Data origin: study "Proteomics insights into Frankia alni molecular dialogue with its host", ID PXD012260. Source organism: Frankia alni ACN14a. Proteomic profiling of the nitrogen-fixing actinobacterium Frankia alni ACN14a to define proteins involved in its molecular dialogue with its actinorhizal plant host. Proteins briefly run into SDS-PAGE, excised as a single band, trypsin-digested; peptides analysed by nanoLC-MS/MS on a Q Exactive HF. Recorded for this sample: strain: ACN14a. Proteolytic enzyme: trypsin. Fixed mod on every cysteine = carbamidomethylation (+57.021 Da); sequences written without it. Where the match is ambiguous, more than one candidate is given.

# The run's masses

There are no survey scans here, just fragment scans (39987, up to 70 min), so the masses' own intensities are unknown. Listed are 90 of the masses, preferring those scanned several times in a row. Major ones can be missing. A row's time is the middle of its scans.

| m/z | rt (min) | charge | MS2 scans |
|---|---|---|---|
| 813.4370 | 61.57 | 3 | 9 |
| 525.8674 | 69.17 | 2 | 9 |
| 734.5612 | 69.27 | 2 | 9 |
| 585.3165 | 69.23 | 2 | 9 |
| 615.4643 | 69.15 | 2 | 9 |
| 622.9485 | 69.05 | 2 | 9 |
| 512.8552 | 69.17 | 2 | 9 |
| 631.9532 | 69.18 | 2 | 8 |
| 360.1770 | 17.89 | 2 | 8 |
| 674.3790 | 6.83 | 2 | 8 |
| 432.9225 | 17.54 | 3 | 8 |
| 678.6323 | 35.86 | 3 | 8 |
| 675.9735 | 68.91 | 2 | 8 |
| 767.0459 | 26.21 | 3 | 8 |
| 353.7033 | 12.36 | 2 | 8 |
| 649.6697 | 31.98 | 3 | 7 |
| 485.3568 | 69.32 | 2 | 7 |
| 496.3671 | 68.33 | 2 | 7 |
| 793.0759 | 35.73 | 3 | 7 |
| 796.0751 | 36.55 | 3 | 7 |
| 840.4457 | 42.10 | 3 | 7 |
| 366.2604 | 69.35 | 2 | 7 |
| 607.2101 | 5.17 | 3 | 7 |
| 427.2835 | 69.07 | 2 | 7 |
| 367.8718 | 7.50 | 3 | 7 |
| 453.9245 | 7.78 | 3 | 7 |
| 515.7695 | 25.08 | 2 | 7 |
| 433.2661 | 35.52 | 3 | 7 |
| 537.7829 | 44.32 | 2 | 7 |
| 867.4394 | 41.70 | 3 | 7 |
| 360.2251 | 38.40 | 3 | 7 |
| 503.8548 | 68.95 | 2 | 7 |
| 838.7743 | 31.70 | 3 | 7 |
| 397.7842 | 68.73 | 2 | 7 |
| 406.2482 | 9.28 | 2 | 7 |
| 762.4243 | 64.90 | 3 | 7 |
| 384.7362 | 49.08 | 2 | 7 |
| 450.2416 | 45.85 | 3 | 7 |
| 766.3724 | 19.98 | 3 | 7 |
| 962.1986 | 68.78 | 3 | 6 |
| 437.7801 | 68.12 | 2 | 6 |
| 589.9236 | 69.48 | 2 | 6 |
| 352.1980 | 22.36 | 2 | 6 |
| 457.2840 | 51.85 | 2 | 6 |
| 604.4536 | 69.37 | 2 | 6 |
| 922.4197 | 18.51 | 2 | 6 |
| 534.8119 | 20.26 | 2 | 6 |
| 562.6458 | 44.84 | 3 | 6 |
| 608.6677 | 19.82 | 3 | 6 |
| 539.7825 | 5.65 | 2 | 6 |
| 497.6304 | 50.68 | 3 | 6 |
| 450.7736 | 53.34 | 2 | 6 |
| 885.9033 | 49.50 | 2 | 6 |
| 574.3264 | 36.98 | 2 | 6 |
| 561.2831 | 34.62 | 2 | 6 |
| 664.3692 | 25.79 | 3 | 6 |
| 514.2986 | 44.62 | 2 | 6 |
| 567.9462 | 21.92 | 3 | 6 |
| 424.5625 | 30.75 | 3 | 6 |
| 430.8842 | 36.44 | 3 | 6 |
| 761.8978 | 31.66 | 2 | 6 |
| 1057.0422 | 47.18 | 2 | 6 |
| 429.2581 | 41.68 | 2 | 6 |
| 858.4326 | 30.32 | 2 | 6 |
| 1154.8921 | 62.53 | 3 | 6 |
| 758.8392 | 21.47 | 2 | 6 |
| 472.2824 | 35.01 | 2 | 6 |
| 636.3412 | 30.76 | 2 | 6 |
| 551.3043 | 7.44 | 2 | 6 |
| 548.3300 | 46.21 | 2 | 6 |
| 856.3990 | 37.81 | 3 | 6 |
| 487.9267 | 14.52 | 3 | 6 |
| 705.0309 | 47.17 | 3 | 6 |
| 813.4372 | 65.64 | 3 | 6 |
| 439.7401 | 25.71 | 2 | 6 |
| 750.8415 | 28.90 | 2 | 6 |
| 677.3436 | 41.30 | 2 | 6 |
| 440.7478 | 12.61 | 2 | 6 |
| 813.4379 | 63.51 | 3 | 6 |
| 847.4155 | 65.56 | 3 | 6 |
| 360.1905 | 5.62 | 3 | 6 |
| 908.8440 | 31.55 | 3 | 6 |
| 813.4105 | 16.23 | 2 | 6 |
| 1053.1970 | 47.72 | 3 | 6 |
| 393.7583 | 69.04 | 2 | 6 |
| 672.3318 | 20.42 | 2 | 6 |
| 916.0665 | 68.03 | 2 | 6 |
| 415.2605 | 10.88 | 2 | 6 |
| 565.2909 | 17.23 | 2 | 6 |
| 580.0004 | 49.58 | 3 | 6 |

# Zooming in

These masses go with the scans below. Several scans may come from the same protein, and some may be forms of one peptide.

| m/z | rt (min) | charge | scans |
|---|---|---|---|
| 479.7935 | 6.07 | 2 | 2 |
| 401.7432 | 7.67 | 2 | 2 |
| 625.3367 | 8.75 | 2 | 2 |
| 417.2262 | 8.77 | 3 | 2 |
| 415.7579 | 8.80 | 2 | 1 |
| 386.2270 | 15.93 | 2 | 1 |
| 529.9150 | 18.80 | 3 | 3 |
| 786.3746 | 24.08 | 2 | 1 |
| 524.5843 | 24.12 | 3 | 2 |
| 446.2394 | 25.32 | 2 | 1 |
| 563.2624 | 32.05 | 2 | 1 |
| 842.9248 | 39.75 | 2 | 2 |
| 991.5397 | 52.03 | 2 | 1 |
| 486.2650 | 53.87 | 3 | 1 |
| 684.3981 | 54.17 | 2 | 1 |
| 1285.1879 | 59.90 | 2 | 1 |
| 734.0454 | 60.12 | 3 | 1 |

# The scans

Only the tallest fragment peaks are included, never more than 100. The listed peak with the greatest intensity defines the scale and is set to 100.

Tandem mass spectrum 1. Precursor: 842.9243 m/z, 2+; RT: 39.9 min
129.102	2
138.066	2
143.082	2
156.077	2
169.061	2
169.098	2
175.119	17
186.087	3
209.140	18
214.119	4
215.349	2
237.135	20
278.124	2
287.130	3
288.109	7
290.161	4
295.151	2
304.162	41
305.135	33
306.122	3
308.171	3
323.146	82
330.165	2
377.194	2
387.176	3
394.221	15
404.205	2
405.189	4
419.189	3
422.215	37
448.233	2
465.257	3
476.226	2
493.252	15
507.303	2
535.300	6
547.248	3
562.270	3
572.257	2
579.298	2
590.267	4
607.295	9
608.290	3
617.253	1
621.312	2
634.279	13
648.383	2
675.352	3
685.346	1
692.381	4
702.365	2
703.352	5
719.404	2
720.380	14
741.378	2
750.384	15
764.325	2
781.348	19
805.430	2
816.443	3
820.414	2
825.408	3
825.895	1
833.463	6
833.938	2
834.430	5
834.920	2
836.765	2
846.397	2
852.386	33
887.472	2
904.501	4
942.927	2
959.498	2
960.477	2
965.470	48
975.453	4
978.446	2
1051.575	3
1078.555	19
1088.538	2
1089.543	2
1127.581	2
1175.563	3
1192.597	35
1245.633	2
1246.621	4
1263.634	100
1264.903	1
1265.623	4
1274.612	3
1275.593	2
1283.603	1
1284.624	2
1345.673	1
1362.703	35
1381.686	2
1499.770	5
Best match: GQHVANILAFSQDER (99%)
Protein: DNA gyrase subunit A (gyrA, Q0RUP1)
Peak assignments:
b2-NH3: 169.06
y1: 175.12
b2: 186.09
internal HV-CO: 209.14
internal HV: 237.14
a3: 295.15
y2: 304.16
b3-H2O: 305.14
b3-NH3: 306.12
internal HVA: 308.17
b3: 323.15
a4: 394.22
b4-H2O: 404.21
b4-NH3: 405.19
y3: 419.19
b4: 422.22
a5: 465.26
b5-NH3: 476.23
b5: 493.25
y4: 547.25
a6: 579.30
b6-NH3: 590.27
b6: 607.30
y5-NH3: 617.25
y5: 634.28
a7: 692.38
b7-H2O: 702.37
b7-NH3: 703.35
b7: 720.38
y13-H2O^2: 741.38
y13^2: 750.38
y6-NH3: 764.33
y6: 781.35
b8-NH3: 816.44
b8: 833.46
y7: 852.39
b9-NH3: 887.47
b9: 904.50
y8: 965.47
b10: 1051.58
y9: 1078.56
y10-NH3: 1175.56
y10: 1192.60
y11-H2O: 1245.63
y11: 1263.63
y12-NH3: 1345.67
y12: 1362.70
b13: 1381.69
y13: 1499.77

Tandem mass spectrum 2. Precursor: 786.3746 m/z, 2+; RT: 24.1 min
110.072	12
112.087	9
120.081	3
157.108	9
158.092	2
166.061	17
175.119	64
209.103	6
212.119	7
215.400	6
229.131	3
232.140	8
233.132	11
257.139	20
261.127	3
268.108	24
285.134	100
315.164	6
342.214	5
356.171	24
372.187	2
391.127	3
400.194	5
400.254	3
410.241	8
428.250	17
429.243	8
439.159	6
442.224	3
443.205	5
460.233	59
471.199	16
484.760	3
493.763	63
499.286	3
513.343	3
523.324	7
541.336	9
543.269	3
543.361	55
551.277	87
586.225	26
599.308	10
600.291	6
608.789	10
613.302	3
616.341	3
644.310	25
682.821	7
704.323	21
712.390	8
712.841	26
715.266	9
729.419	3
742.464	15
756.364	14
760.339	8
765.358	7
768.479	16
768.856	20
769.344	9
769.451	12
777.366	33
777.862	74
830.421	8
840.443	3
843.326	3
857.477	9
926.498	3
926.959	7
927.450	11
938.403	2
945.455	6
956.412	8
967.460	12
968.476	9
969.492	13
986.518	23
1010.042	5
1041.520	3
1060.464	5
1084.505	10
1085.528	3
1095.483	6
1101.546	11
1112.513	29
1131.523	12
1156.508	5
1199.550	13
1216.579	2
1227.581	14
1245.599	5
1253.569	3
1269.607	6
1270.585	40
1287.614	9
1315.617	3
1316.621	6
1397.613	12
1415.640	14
Best match: FHADDEQLRPMGR (99%)
Protein: DNA gyrase subunit A (gyrA, Q0RUP1)
Peak assignments:
immonium H: 110.07
immonium R-NH3: 112.09
immonium F: 120.08
y1-H2O: 157.11
y1-NH3: 158.09
y1: 175.12
internal HA: 209.10
y2: 232.14
a2: 257.14
b2: 285.13
b3: 356.17
y7^2: 429.24
internal HADD: 439.16
y4-H2O: 442.22
y4-NH3: 443.21
y4: 460.23
b4: 471.20
y8-H2O^2: 484.76
y8^2: 493.76
y9^2: 551.28
b5: 586.23
y5-NH3: 599.31
y10^2: 608.79
y5: 616.34
y11^2: 644.31
y12-NH3^2: 704.32
y6-NH3: 712.39
y12^2: 712.84
b6: 715.27
y6: 729.42
parent-H2O^2: 777.37
parent-NH3^2: 777.86
y7-NH3: 840.44
b7: 843.33
y7: 857.48
b8-H2O: 938.40
b8: 956.41
y8-NH3: 969.49
y8: 986.52
b9-NH3: 1095.48
y9: 1101.55
b9: 1112.51
y10-NH3: 1199.55
y10: 1216.58
y11-H2O: 1269.61
y11-NH3: 1270.59
y11: 1287.61

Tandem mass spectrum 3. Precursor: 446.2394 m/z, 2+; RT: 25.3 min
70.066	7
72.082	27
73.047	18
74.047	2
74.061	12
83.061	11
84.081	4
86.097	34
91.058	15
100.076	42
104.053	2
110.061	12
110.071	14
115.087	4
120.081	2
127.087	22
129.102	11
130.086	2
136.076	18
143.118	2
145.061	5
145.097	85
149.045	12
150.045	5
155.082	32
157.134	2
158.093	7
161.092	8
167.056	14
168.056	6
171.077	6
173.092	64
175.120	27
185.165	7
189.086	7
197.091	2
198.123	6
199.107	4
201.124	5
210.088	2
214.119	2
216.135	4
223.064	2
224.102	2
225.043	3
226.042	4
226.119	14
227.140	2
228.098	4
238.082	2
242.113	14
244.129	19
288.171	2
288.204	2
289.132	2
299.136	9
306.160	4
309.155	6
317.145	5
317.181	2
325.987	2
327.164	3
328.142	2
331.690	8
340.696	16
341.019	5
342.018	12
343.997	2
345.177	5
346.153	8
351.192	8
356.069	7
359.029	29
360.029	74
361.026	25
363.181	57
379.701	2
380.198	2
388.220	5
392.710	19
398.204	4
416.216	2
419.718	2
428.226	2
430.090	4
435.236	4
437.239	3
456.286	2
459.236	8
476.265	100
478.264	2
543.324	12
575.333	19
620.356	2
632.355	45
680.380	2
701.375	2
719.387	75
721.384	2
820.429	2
Best match: ATSGVIGMR (99%)
Protein: DNA gyrase subunit A (gyrA, Q0RUP1)
Peak assignments:
immonium V: 72.08
immonium T: 74.06
immonium L/I: 86.10
immonium M: 104.05
internal SG: 145.06
a2: 145.10
b2-H2O: 155.08
y1-NH3: 158.09
internal TS-CO: 161.09
internal TS-H2O: 171.08
b2: 173.09
y1: 175.12
internal TS: 189.09
internal SGV-H2O: 226.12
b3-H2O: 242.11
internal SGV: 244.13
y5^2: 288.17
y2-NH3: 289.13
b4-H2O: 299.14
y2: 306.16
b4: 317.15
internal TSGV: 345.18
y3-NH3: 346.15
y7-H2O^2: 351.19
y3: 363.18
a5: 388.22
b5-H2O: 398.20
b5: 416.22
parent-H2O^2: 437.24
y4-NH3: 459.24
y4: 476.27
y5: 575.33
y6: 632.36
y7-H2O: 701.38
y7: 719.39
y8: 820.43

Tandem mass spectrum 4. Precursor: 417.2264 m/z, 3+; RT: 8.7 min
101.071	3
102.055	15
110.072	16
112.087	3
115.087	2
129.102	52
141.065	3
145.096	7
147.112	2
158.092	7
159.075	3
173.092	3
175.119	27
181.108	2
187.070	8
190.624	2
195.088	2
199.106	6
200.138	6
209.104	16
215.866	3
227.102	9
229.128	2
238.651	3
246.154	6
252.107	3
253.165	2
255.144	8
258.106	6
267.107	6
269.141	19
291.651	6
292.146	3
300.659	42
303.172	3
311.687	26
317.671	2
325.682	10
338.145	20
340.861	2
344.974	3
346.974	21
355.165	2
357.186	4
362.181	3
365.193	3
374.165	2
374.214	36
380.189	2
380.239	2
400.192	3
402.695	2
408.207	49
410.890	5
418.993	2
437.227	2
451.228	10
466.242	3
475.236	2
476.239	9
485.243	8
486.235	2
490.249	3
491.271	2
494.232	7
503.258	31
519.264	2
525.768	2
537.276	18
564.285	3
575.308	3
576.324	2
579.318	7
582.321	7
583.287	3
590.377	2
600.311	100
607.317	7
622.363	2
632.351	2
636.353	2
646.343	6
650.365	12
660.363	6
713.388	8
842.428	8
Best match: AKAHELPEQAR (99%)
Protein: DNA gyrase subunit A (gyrA, Q0RUP1)
Peak assignments:
immonium Q: 101.07
immonium E: 102.06
immonium H: 110.07
immonium R-NH3: 112.09
y1-NH3: 158.09
y1: 175.12
internal AH-CO: 181.11
internal PE-CO: 199.11
b2: 200.14
internal AH: 209.10
internal PE: 227.10
y2-NH3: 229.13
y2: 246.15
b3-H2O: 253.17
internal EQ: 258.11
internal HE: 267.11
b5^2: 269.14
y5-H2O^2: 291.65
y5-NH3^2: 292.15
y5^2: 300.66
b6^2: 325.68
internal AHE: 338.15
y3-NH3: 357.19
internal HEL-H2O: 362.18
y3: 374.21
internal HEL: 380.19
internal AHEL: 451.23
internal KAHE: 466.24
y4-H2O: 485.24
y4-NH3: 486.24
y8^2: 490.25
y4: 503.26
b5-H2O: 519.26
y9^2: 525.77
b5: 537.28
y5-NH3: 583.29
y5: 600.31
a6: 622.36
b6-H2O: 632.35
b6: 650.37
y6: 713.39
y7: 842.43

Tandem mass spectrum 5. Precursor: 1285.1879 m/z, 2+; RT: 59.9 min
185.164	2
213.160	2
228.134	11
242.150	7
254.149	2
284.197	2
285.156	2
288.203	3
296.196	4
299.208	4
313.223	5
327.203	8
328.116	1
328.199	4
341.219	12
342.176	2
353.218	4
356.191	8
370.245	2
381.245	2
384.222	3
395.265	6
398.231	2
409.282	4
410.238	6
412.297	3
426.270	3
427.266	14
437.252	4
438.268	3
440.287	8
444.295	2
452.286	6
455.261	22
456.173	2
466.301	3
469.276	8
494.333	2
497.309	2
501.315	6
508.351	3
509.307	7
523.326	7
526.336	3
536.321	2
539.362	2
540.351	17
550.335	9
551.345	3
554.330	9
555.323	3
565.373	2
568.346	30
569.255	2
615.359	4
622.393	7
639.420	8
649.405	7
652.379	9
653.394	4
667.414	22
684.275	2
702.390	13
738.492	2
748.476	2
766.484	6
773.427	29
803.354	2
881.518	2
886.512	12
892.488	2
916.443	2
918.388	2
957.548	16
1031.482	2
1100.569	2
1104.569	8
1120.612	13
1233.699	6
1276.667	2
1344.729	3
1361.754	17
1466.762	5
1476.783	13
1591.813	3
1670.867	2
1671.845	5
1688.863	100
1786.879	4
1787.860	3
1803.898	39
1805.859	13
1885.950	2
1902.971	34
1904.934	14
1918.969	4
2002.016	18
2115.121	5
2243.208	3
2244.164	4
Best match: GGLVGALVVDPDDQLYAIASNGGVLR (99%)
Protein: DNA gyrase subunit A (gyrA, Q0RUP1)
Peak assignments:
internal LV-CO: 185.16
internal LV: 213.16
b3: 228.13
internal QL: 242.15
internal ALV: 284.20
y2: 288.20
a4: 299.21
b4: 327.20
internal DPD: 328.12
internal LVGA: 341.22
y3-NH3: 370.25
b5: 384.22
y4-NH3: 427.27
b6-H2O: 437.25
y4: 444.30
b6: 455.26
internal PDDQ: 456.17
y5: 501.32
a7: 540.35
b7-H2O: 550.34
b7: 568.35
internal PDDQL: 569.26
y6: 615.36
a8: 639.42
b8-H2O: 649.41
b8: 667.41
y7: 702.39
a9: 738.49
b9-H2O: 748.48
b9: 766.48
y8: 773.43
b10: 881.52
y9: 886.51
y10: 957.55
y11: 1120.61
y12: 1233.70
parent-NH3^2: 1276.67
y13-NH3: 1344.73
y13: 1361.75
y14: 1476.78
y15: 1591.81
y16-NH3: 1671.85
y16: 1688.86
y17: 1803.90
y18: 1902.97
y19: 2002.02
y20: 2115.12

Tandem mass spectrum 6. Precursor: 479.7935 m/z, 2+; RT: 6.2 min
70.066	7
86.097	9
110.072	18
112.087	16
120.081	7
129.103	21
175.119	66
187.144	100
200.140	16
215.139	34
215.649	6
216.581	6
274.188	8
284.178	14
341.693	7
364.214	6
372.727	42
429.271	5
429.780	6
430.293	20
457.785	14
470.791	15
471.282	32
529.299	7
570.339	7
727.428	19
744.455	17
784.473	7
Best match: TIAKDVRR (95%)
Protein: DNA gyrase subunit A (gyrA, Q0RUP1)
Peak assignments:
immonium L/I: 86.10
immonium R-NH3: 112.09
y1: 175.12
a2: 187.14
internal AK: 200.14
b2: 215.14
y6-NH3^2: 364.21
y6^2: 372.73
y7^2: 429.27
y3: 430.29
parent-H2O^2: 470.79
parent-NH3^2: 471.28
b5: 529.30
y6-NH3: 727.43
y6: 744.46
b7: 784.47

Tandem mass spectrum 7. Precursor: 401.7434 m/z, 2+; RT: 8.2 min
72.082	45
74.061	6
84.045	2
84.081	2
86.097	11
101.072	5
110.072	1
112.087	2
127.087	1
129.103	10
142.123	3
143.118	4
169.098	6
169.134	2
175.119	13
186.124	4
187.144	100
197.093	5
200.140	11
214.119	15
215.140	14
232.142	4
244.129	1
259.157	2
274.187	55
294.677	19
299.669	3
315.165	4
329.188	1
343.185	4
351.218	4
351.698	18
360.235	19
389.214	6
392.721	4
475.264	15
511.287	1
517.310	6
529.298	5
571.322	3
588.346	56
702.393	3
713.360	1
Compared with scan 6, this peptide measures about 156.10 Da lighter. Shared peaks include that scan's b2, b5 and y1. Shifted by that mass, divided by the ion's charge: scan 6's y3 to 274.19 (y2 here), y6 to 588.35 (y5 here), y6^2 to 294.68 (y5^2 here), y7^2 to 351.22 (y6^2 here).
Best match: TIAKDVR (99%)
Protein: DNA gyrase subunit A (gyrA, Q0RUP1)
Peak assignments:
immonium V: 72.08
a1: 74.06
immonium K-NH3: 84.08
immonium L/I: 86.10
immonium R-NH3: 112.09
y1: 175.12
a2: 187.14
internal AK: 200.14
b2: 215.14
internal KD: 244.13
y4^2: 259.16
y2: 274.19
y5^2: 294.68
internal AKD: 315.17
y6^2: 351.22
y3: 389.21
b5-H2O: 511.29
y4: 517.31
b5: 529.30
y5-NH3: 571.32
y5: 588.35

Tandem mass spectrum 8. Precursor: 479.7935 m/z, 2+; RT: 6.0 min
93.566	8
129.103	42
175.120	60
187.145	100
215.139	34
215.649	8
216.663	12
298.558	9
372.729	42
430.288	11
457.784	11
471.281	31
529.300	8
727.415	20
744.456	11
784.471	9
Same precursor as scan 6 and at about the same time. The peaks in common include scan 6's b2, b5, b7, y1, y3, y6 and y6^2.
Best match: TIAKDVRR (90%)
Protein: DNA gyrase subunit A (gyrA, Q0RUP1)
Peak assignments:
y1: 175.12
a2: 187.15
b2: 215.14
y6^2: 372.73
y3: 430.29
parent-NH3^2: 471.28
b5: 529.30
y6: 744.46
b7: 784.47

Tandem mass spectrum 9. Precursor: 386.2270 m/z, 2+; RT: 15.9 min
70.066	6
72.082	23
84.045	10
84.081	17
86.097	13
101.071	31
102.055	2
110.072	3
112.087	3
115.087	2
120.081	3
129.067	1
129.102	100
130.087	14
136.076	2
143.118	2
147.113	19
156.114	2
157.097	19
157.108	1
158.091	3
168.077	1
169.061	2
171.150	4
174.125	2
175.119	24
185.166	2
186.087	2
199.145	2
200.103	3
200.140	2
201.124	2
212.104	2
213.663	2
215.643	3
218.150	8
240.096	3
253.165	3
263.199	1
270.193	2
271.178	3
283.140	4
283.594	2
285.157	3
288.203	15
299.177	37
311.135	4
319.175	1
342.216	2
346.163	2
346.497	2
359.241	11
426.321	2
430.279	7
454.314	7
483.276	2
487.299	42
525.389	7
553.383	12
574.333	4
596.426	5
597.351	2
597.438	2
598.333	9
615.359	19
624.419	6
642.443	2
Best match: GVQGAALR (99%)
Protein: DNA gyrase subunit A (gyrA, Q0RUP1)
Peak assignments:
immonium V: 72.08
immonium Q-NH3: 84.05
immonium L/I: 86.10
immonium Q: 101.07
immonium R-NH3: 112.09
internal GA: 129.07
a2: 129.10
b2: 157.10
y1-H2O: 157.11
y1-NH3: 158.09
y1: 175.12
internal QG: 186.09
internal GAA: 200.10
y4^2: 215.64
y2-H2O: 270.19
y2-NH3: 271.18
b3: 285.16
y2: 288.20
y3-NH3: 342.22
y3: 359.24
y4: 430.28
y5: 487.30
y6-NH3: 598.33
y6: 615.36

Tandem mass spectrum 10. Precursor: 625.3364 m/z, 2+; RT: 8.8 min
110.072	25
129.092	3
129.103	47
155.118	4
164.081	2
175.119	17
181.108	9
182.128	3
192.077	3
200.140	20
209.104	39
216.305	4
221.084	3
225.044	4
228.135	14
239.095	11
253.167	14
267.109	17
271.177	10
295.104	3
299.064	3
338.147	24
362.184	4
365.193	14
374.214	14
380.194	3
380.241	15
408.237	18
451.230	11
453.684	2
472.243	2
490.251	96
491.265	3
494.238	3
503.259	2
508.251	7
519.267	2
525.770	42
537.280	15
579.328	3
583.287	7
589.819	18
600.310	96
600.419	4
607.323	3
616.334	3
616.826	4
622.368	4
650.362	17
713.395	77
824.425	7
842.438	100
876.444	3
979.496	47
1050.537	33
Same neutral mass as scan 4, in a different charge state and at about the same time. The peaks in common include that scan's y1, y3, y4, y5, y6, y7, y8^2 and y9^2.
Best match: AKAHELPEQAR (99%)
Protein: DNA gyrase subunit A (gyrA, Q0RUP1)
Peak assignments:
immonium H: 110.07
y1: 175.12
internal AH-CO: 181.11
b2-H2O: 182.13
b2: 200.14
internal AH: 209.10
b3-H2O: 253.17
internal HE: 267.11
b3: 271.18
internal AHE: 338.15
internal HEL-H2O: 362.18
y3: 374.21
internal HEL: 380.19
a4: 380.24
b4: 408.24
internal AHEL: 451.23
y8^2: 490.25
y4: 503.26
b5-H2O: 519.27
y9^2: 525.77
b5: 537.28
y5-NH3: 583.29
y10^2: 589.82
y5: 600.31
parent-H2O^2: 616.33
parent-NH3^2: 616.83
a6: 622.37
b6: 650.36
y6: 713.40
y7-H2O: 824.43
y7: 842.44
y8: 979.50
y9: 1050.54

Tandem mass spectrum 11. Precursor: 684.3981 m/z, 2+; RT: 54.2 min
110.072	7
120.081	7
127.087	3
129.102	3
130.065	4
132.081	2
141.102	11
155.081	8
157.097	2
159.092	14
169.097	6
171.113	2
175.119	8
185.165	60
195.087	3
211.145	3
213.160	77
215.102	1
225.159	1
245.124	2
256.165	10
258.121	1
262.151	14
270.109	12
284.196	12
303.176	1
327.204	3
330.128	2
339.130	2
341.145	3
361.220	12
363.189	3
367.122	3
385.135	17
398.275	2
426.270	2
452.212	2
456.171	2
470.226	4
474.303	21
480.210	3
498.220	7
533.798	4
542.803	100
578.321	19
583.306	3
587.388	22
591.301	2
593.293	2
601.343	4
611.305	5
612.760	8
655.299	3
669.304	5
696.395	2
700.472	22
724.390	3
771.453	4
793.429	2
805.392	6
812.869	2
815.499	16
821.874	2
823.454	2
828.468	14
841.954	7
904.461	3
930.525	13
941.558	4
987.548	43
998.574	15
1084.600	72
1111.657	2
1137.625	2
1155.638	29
Best match: LVAPGDDLLLVSR (99%)
Protein: DNA gyrase subunit A (gyrA, Q0RUP1)
Peak assignments:
internal PG-CO: 127.09
internal AP-CO: 141.10
internal PG: 155.08
internal AP: 169.10
internal VA: 171.11
y1: 175.12
a2: 185.17
b2: 213.16
y2-NH3: 245.12
y2: 262.15
internal PGD: 270.11
b3: 284.20
internal APGD: 341.15
y3: 361.22
internal PGDD: 385.14
y4: 474.30
internal PGDDL: 498.22
y10-H2O^2: 533.80
y10^2: 542.80
y11^2: 578.32
y5: 587.39
internal PGDDLL: 611.31
y6: 700.47
y7: 815.50
y8: 930.53
y9: 987.55
y10: 1084.60
y11-H2O: 1137.63
y11: 1155.64

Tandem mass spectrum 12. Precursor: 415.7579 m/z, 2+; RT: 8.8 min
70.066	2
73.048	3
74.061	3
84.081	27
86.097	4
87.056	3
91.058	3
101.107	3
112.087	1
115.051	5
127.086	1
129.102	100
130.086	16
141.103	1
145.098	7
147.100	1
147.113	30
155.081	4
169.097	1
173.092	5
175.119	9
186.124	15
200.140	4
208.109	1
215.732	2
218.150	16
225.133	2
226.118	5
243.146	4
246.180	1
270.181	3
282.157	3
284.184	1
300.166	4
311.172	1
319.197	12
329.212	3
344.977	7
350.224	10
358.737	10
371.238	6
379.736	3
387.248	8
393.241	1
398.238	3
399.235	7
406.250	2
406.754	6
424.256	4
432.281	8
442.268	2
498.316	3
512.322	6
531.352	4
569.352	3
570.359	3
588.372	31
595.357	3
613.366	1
Best match: GGKGVLTAK (99%)
Protein: DNA gyrase subunit A (gyrA, Q0RUP1)
Peak assignments:
immonium T: 74.06
immonium K-NH3: 84.08
immonium L/I: 86.10
a2: 87.06
immonium K: 101.11
b2: 115.05
y1-H2O: 129.10
y1-NH3: 130.09
internal TA-CO: 145.10
y1: 147.11
internal TA-H2O: 155.08
internal TA: 173.09
internal GK: 186.12
y2-H2O: 200.14
y2: 218.15
b3-H2O: 225.13
b3-NH3: 226.12
b3: 243.15
internal GVL: 270.18
b4-H2O: 282.16
b4: 300.17
y3: 319.20
y7-NH3^2: 350.22
y7^2: 358.74
a5: 371.24
y8^2: 387.25
b5: 399.24
parent-H2O^2: 406.75
y4: 432.28
b6: 512.32
y5: 531.35
y6-H2O: 570.36
y6: 588.37
b7-H2O: 595.36
b7: 613.37

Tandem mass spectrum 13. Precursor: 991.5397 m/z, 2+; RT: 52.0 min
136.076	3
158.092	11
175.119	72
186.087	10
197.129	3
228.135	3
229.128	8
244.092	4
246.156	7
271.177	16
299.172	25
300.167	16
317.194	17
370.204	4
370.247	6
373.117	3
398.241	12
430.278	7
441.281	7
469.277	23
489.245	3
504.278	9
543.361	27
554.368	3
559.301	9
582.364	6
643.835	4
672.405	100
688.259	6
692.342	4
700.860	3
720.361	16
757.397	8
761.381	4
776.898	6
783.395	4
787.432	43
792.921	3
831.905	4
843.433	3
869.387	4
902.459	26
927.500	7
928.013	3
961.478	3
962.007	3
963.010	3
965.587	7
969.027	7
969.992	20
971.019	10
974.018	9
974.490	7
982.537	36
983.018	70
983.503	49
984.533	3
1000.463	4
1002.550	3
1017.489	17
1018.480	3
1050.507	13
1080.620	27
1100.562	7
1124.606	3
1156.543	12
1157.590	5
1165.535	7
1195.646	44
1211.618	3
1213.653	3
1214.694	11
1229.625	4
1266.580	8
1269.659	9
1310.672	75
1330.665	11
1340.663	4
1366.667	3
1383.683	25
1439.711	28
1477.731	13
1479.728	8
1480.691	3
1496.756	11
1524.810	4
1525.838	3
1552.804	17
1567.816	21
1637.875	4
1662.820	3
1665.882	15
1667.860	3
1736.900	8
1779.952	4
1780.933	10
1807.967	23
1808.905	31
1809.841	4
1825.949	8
Best match: AGGLVAINLRDDDELIAAR (99%)
Protein: DNA gyrase subunit A (gyrA, Q0RUP1)
Peak assignments:
a3: 158.09
y1: 175.12
b3: 186.09
internal IN: 228.14
y2-NH3: 229.13
y2: 246.16
a4: 271.18
b4: 299.17
y3-NH3: 300.17
y3: 317.19
a5: 370.25
b5: 398.24
y4: 430.28
a6: 441.28
b6: 469.28
y5: 543.36
a7: 554.37
b7: 582.36
y11^2: 643.84
y6: 672.41
y12-NH3^2: 692.34
y12^2: 700.86
b14^2: 720.36
y13^2: 757.40
b15^2: 776.90
y7: 787.43
y14^2: 792.92
y8: 902.46
y17^2: 927.50
b10: 965.59
parent-H2O^2: 982.54
parent-NH3^2: 983.02
y9-NH3: 1000.46
y9: 1017.49
b11: 1080.62
b12: 1195.65
y11-NH3: 1269.66
b13: 1310.67
y12-NH3: 1383.68
b14: 1439.71
y13-NH3: 1496.76
a15: 1524.81
b15: 1552.80
y14-NH3: 1567.82
b16: 1665.88
b17: 1736.90
y16-NH3: 1779.95
b18: 1807.97
Probable co-eluting peptide: FVPCDVTDPDSVDTAFAK (2+, m/z 992.46): y10 1050.51, y11 1165.54, y12 1266.58, y14 1480.69

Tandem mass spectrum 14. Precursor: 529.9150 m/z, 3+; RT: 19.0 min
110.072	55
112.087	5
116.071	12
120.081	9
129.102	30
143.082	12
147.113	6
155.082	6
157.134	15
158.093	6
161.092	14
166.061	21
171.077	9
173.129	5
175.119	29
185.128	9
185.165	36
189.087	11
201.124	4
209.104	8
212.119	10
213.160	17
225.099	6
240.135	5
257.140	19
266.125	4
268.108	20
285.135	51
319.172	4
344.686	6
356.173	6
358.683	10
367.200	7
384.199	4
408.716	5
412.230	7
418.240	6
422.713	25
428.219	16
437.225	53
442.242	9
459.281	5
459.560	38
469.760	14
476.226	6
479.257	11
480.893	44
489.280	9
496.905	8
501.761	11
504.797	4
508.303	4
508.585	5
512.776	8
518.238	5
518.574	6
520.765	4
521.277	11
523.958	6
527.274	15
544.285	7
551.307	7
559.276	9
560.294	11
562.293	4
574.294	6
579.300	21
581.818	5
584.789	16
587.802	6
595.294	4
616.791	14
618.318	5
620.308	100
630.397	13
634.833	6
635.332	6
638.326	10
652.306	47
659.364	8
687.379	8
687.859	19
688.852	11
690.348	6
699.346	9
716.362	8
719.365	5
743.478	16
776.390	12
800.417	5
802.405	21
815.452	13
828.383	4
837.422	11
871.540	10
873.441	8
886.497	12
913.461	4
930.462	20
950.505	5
Compared with scan 2, the neutral mass is about 15.99 Da heavier. Recurring here: that scan's b2, b3 and y1. Moved by the same mass, divided by the ion's charge: that scan's y4 to 476.23, y8^2 to 501.76, y9^2 to 559.28, y10^2 to 616.79, y11^2 to 652.31.
Best match: FHADDEQLRPM(+15.99)GR (99%)
Protein: DNA gyrase subunit A (gyrA, Q0RUP1)
Peak assignments:
immonium H: 110.07
immonium R-NH3: 112.09
immonium F: 120.08
y1-NH3: 158.09
y1: 175.12
a2: 257.14
b2: 285.14
b3: 356.17
y4-CH4SO: 412.23
y8-CH4SO^2: 469.76
y4: 476.23
y12^3: 480.89
y8^2: 501.76
parent-CH4SO^3: 508.59
y9-CH4SO^2: 527.27
y9^2: 559.28
y10-CH4SO^2: 584.79
y10^2: 616.79
y11-CH4SO^2: 620.31
y11^2: 652.31

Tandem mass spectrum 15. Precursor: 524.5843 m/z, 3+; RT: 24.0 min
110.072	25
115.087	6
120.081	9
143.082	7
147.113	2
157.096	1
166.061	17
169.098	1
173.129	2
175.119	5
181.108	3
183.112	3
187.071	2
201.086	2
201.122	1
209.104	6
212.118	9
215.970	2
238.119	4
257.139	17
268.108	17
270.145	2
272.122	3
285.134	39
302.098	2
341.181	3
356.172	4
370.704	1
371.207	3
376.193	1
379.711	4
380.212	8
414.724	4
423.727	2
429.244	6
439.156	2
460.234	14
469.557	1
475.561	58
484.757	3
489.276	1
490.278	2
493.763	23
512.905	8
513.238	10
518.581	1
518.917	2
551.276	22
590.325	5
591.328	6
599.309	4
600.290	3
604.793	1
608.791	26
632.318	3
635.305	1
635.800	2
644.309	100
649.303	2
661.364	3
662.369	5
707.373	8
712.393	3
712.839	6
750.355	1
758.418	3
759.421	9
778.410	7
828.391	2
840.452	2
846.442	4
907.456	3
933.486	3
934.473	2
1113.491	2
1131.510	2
Same neutral mass as scan 2, at another charge and at about the same time. Recurring here: scan 2's y1, y4, y7^2, y8^2, y9^2, y10^2, y11^2 and y12^2.
Best match: FHADDEQLRPMGR (99%)
Protein: DNA gyrase subunit A (gyrA, Q0RUP1)
Peak assignments:
immonium H: 110.07
immonium F: 120.08
y1: 175.12
internal HA-CO: 181.11
internal AD: 187.07
internal HA: 209.10
a2: 257.14
b2: 285.13
internal ADD: 302.10
b3: 356.17
y7^2: 429.24
internal HADD: 439.16
y4: 460.23
y12^3: 475.56
y8-H2O^2: 484.76
y8^2: 493.76
parent-H2O^3: 518.58
y9^2: 551.28
y5-NH3: 599.31
y10^2: 608.79
y11-H2O^2: 635.31
y11-NH3^2: 635.80
y11^2: 644.31
y6-NH3: 712.39
y12^2: 712.84
y7-NH3: 840.45
Probable co-eluting peptide: LSSPATLNSR (2+, m/z 523.29): b2 201.12, y3 376.19, y4 489.28, y5 590.33, y6 661.36, y7 758.42

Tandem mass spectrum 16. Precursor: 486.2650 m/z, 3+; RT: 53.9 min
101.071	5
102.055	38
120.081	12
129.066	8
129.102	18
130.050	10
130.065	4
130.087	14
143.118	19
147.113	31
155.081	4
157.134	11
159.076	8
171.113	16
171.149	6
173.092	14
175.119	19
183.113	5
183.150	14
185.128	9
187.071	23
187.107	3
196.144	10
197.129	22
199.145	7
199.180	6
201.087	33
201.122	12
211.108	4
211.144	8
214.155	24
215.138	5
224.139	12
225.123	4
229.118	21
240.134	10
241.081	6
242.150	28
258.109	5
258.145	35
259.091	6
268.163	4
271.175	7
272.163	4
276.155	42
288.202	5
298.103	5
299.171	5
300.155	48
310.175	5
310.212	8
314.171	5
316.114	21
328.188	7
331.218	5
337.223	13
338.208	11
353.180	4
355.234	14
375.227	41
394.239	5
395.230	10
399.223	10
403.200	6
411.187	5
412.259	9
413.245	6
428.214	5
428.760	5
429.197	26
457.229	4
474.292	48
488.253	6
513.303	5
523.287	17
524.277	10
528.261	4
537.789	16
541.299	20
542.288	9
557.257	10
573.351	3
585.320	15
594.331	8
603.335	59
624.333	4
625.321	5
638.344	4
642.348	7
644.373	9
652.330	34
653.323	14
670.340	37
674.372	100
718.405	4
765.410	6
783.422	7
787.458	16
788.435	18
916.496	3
Best match: QIIGEELAEVVEK (90%)
Protein: DNA gyrase subunit A (gyrA, Q0RUP1)
Peak assignments:
a1: 101.07
immonium E: 102.06
y1-H2O: 129.10
y1-NH3: 130.09
internal IG-CO: 143.12
y1: 147.11
internal LA-CO: 157.13
internal GE-CO: 159.08
internal IG: 171.11
internal VV-CO: 171.15
internal AE-CO: 173.09
internal LA: 185.13
internal GE: 187.07
internal VV: 199.15
internal AE: 201.09
internal EV-CO: 201.12
internal EV-H2O: 211.11
a2: 214.16
b2-H2O: 224.14
b2-NH3: 225.12
internal EV: 229.12
internal EE-H2O: 241.08
b2: 242.15
y2-H2O: 258.15
internal EE: 259.09
y2: 276.16
internal GEE-H2O: 298.10
internal IGE: 300.16
internal EVV-H2O: 310.18
internal ELA: 314.17
internal GEE: 316.11
internal EVV: 328.19
b3-H2O: 337.22
b3-NH3: 338.21
b3: 355.23
y3: 375.23
b4-NH3: 395.23
internal AEVV: 399.22
b4: 412.26
internal IGEE: 429.20
internal EVVE: 457.23
y4: 474.29
a5: 513.30
b5-H2O: 523.29
b5-NH3: 524.28
b5: 541.30
y5-H2O: 585.32
y5: 603.34
a6: 642.35
b6-H2O: 652.33
b6: 670.34
y6: 674.37
b7-H2O: 765.41
b7: 783.42
y7: 787.46
y8: 916.50

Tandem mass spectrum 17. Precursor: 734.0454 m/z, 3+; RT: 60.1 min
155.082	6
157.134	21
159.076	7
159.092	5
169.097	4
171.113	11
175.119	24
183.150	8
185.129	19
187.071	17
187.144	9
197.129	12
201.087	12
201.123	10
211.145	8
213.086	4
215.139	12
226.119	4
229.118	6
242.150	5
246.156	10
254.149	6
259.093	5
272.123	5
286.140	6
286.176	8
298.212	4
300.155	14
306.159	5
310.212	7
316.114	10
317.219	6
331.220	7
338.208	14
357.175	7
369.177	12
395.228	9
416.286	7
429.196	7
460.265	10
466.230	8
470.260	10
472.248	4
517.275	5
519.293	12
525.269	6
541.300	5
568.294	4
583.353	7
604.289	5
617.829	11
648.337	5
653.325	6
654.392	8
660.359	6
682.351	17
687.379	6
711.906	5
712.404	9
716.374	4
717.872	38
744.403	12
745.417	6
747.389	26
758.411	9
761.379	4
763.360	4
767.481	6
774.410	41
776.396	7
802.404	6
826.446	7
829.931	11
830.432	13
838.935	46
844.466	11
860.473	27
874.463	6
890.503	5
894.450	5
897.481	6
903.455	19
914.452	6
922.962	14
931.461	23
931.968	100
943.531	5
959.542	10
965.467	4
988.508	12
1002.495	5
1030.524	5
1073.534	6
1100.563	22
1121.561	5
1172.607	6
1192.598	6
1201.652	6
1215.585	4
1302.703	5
Best match: (-17.03)-QIIGEELAEVVEKFGDERR (99%)
Protein: DNA gyrase subunit A (gyrA, Q0RUP1)
Peak assignments:
internal LA-CO: 157.13
internal GE-CO: 159.08
internal IG: 171.11
y1: 175.12
internal LA: 185.13
internal GE: 187.07
a2: 197.13
internal AE: 201.09
internal EV-CO: 201.12
internal EV: 229.12
internal EE: 259.09
internal IGE: 300.16
a3: 310.21
internal GEE: 316.11
y2: 331.22
b3: 338.21
b4: 395.23
internal IGEE: 429.20
y3: 460.27
y9^2: 568.29
y10^2: 617.83
y11^2: 682.35
y12^2: 717.87
y6-H2O: 761.38
y13^2: 774.41
b14-NH3^2: 776.40
y14-H2O^2: 829.93
y14-NH3^2: 830.43
y14^2: 838.94
y15-H2O^2: 894.45
y15^2: 903.46
y16-H2O^2: 922.96
y16^2: 931.97
y17^2: 988.51
parent^2: 1100.56

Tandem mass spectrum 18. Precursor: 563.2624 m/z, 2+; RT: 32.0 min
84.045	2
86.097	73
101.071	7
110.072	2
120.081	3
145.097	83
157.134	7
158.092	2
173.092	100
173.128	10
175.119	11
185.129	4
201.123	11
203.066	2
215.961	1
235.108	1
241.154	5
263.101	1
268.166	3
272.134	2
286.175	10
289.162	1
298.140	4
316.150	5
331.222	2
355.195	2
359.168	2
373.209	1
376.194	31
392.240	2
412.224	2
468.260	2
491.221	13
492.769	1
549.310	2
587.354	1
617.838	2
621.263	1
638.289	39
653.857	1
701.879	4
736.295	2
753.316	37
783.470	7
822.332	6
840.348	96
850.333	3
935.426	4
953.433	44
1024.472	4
Best match: TALSDFDSNR (99%)
Protein: DNA gyrase subunit A (gyrA, Q0RUP1)
Peak assignments:
immonium L/I: 86.10
immonium F: 120.08
a2: 145.10
internal AL-CO: 157.13
y1-NH3: 158.09
b2: 173.09
internal LS-CO: 173.13
y1: 175.12
internal AL: 185.13
internal LS: 201.12
internal SD: 203.07
internal DF-CO: 235.11
internal DF: 263.10
b3-H2O: 268.17
y2-NH3: 272.13
b3: 286.18
y2: 289.16
internal LSD-H2O: 298.14
internal LSD: 316.15
b4-H2O: 355.20
y3-NH3: 359.17
b4: 373.21
y3: 376.19
y4: 491.22
y5-NH3: 621.26
y5: 638.29
y6-NH3: 736.30
y6: 753.32
y7-H2O: 822.33
y7: 840.35
y8-H2O: 935.43
y8: 953.43
y9: 1024.47

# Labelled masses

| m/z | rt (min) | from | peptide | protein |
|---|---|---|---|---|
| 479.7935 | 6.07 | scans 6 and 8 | TIAKDVRR | gyrA |
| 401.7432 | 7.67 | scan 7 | TIAKDVR | gyrA |
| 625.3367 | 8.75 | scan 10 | AKAHELPEQAR | gyrA |
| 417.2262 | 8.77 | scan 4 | AKAHELPEQAR | gyrA |
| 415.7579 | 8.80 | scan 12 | GGKGVLTAK | gyrA |
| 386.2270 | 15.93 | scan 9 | GVQGAALR | gyrA |
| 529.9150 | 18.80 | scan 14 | FHADDEQLRPM(+15.99)GR | gyrA |
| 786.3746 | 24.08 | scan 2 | FHADDEQLRPMGR | gyrA |
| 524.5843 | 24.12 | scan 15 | FHADDEQLRPMGR | gyrA |
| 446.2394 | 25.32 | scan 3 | ATSGVIGMR | gyrA |
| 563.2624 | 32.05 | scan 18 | TALSDFDSNR | gyrA |
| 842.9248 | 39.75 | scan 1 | GQHVANILAFSQDER | gyrA |
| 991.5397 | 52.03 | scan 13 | AGGLVAINLRDDDELIAAR | gyrA |
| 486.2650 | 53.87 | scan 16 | QIIGEELAEVVEK | gyrA |
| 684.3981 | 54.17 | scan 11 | LVAPGDDLLLVSR | gyrA |
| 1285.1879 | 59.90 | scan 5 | GGLVGALVVDPDDQLYAIASNGGVLR | gyrA |
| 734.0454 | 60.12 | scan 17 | (-17.03)-QIIGEELAEVVEKFGDERR | gyrA |

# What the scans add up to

- Scans 1, 2, 3, 4, 5, 6, 7, 8, 9, 10, 11, 12, 13, 14, 15, 16, 17 and 18: 14 peptides of DNA gyrase subunit A (gyrA, Q0RUP1). These scans cover residues 474-492, 540-547, 576-586, 590-604, 632-673, 680-701, 745-753 and 759-792 of its 834 residues.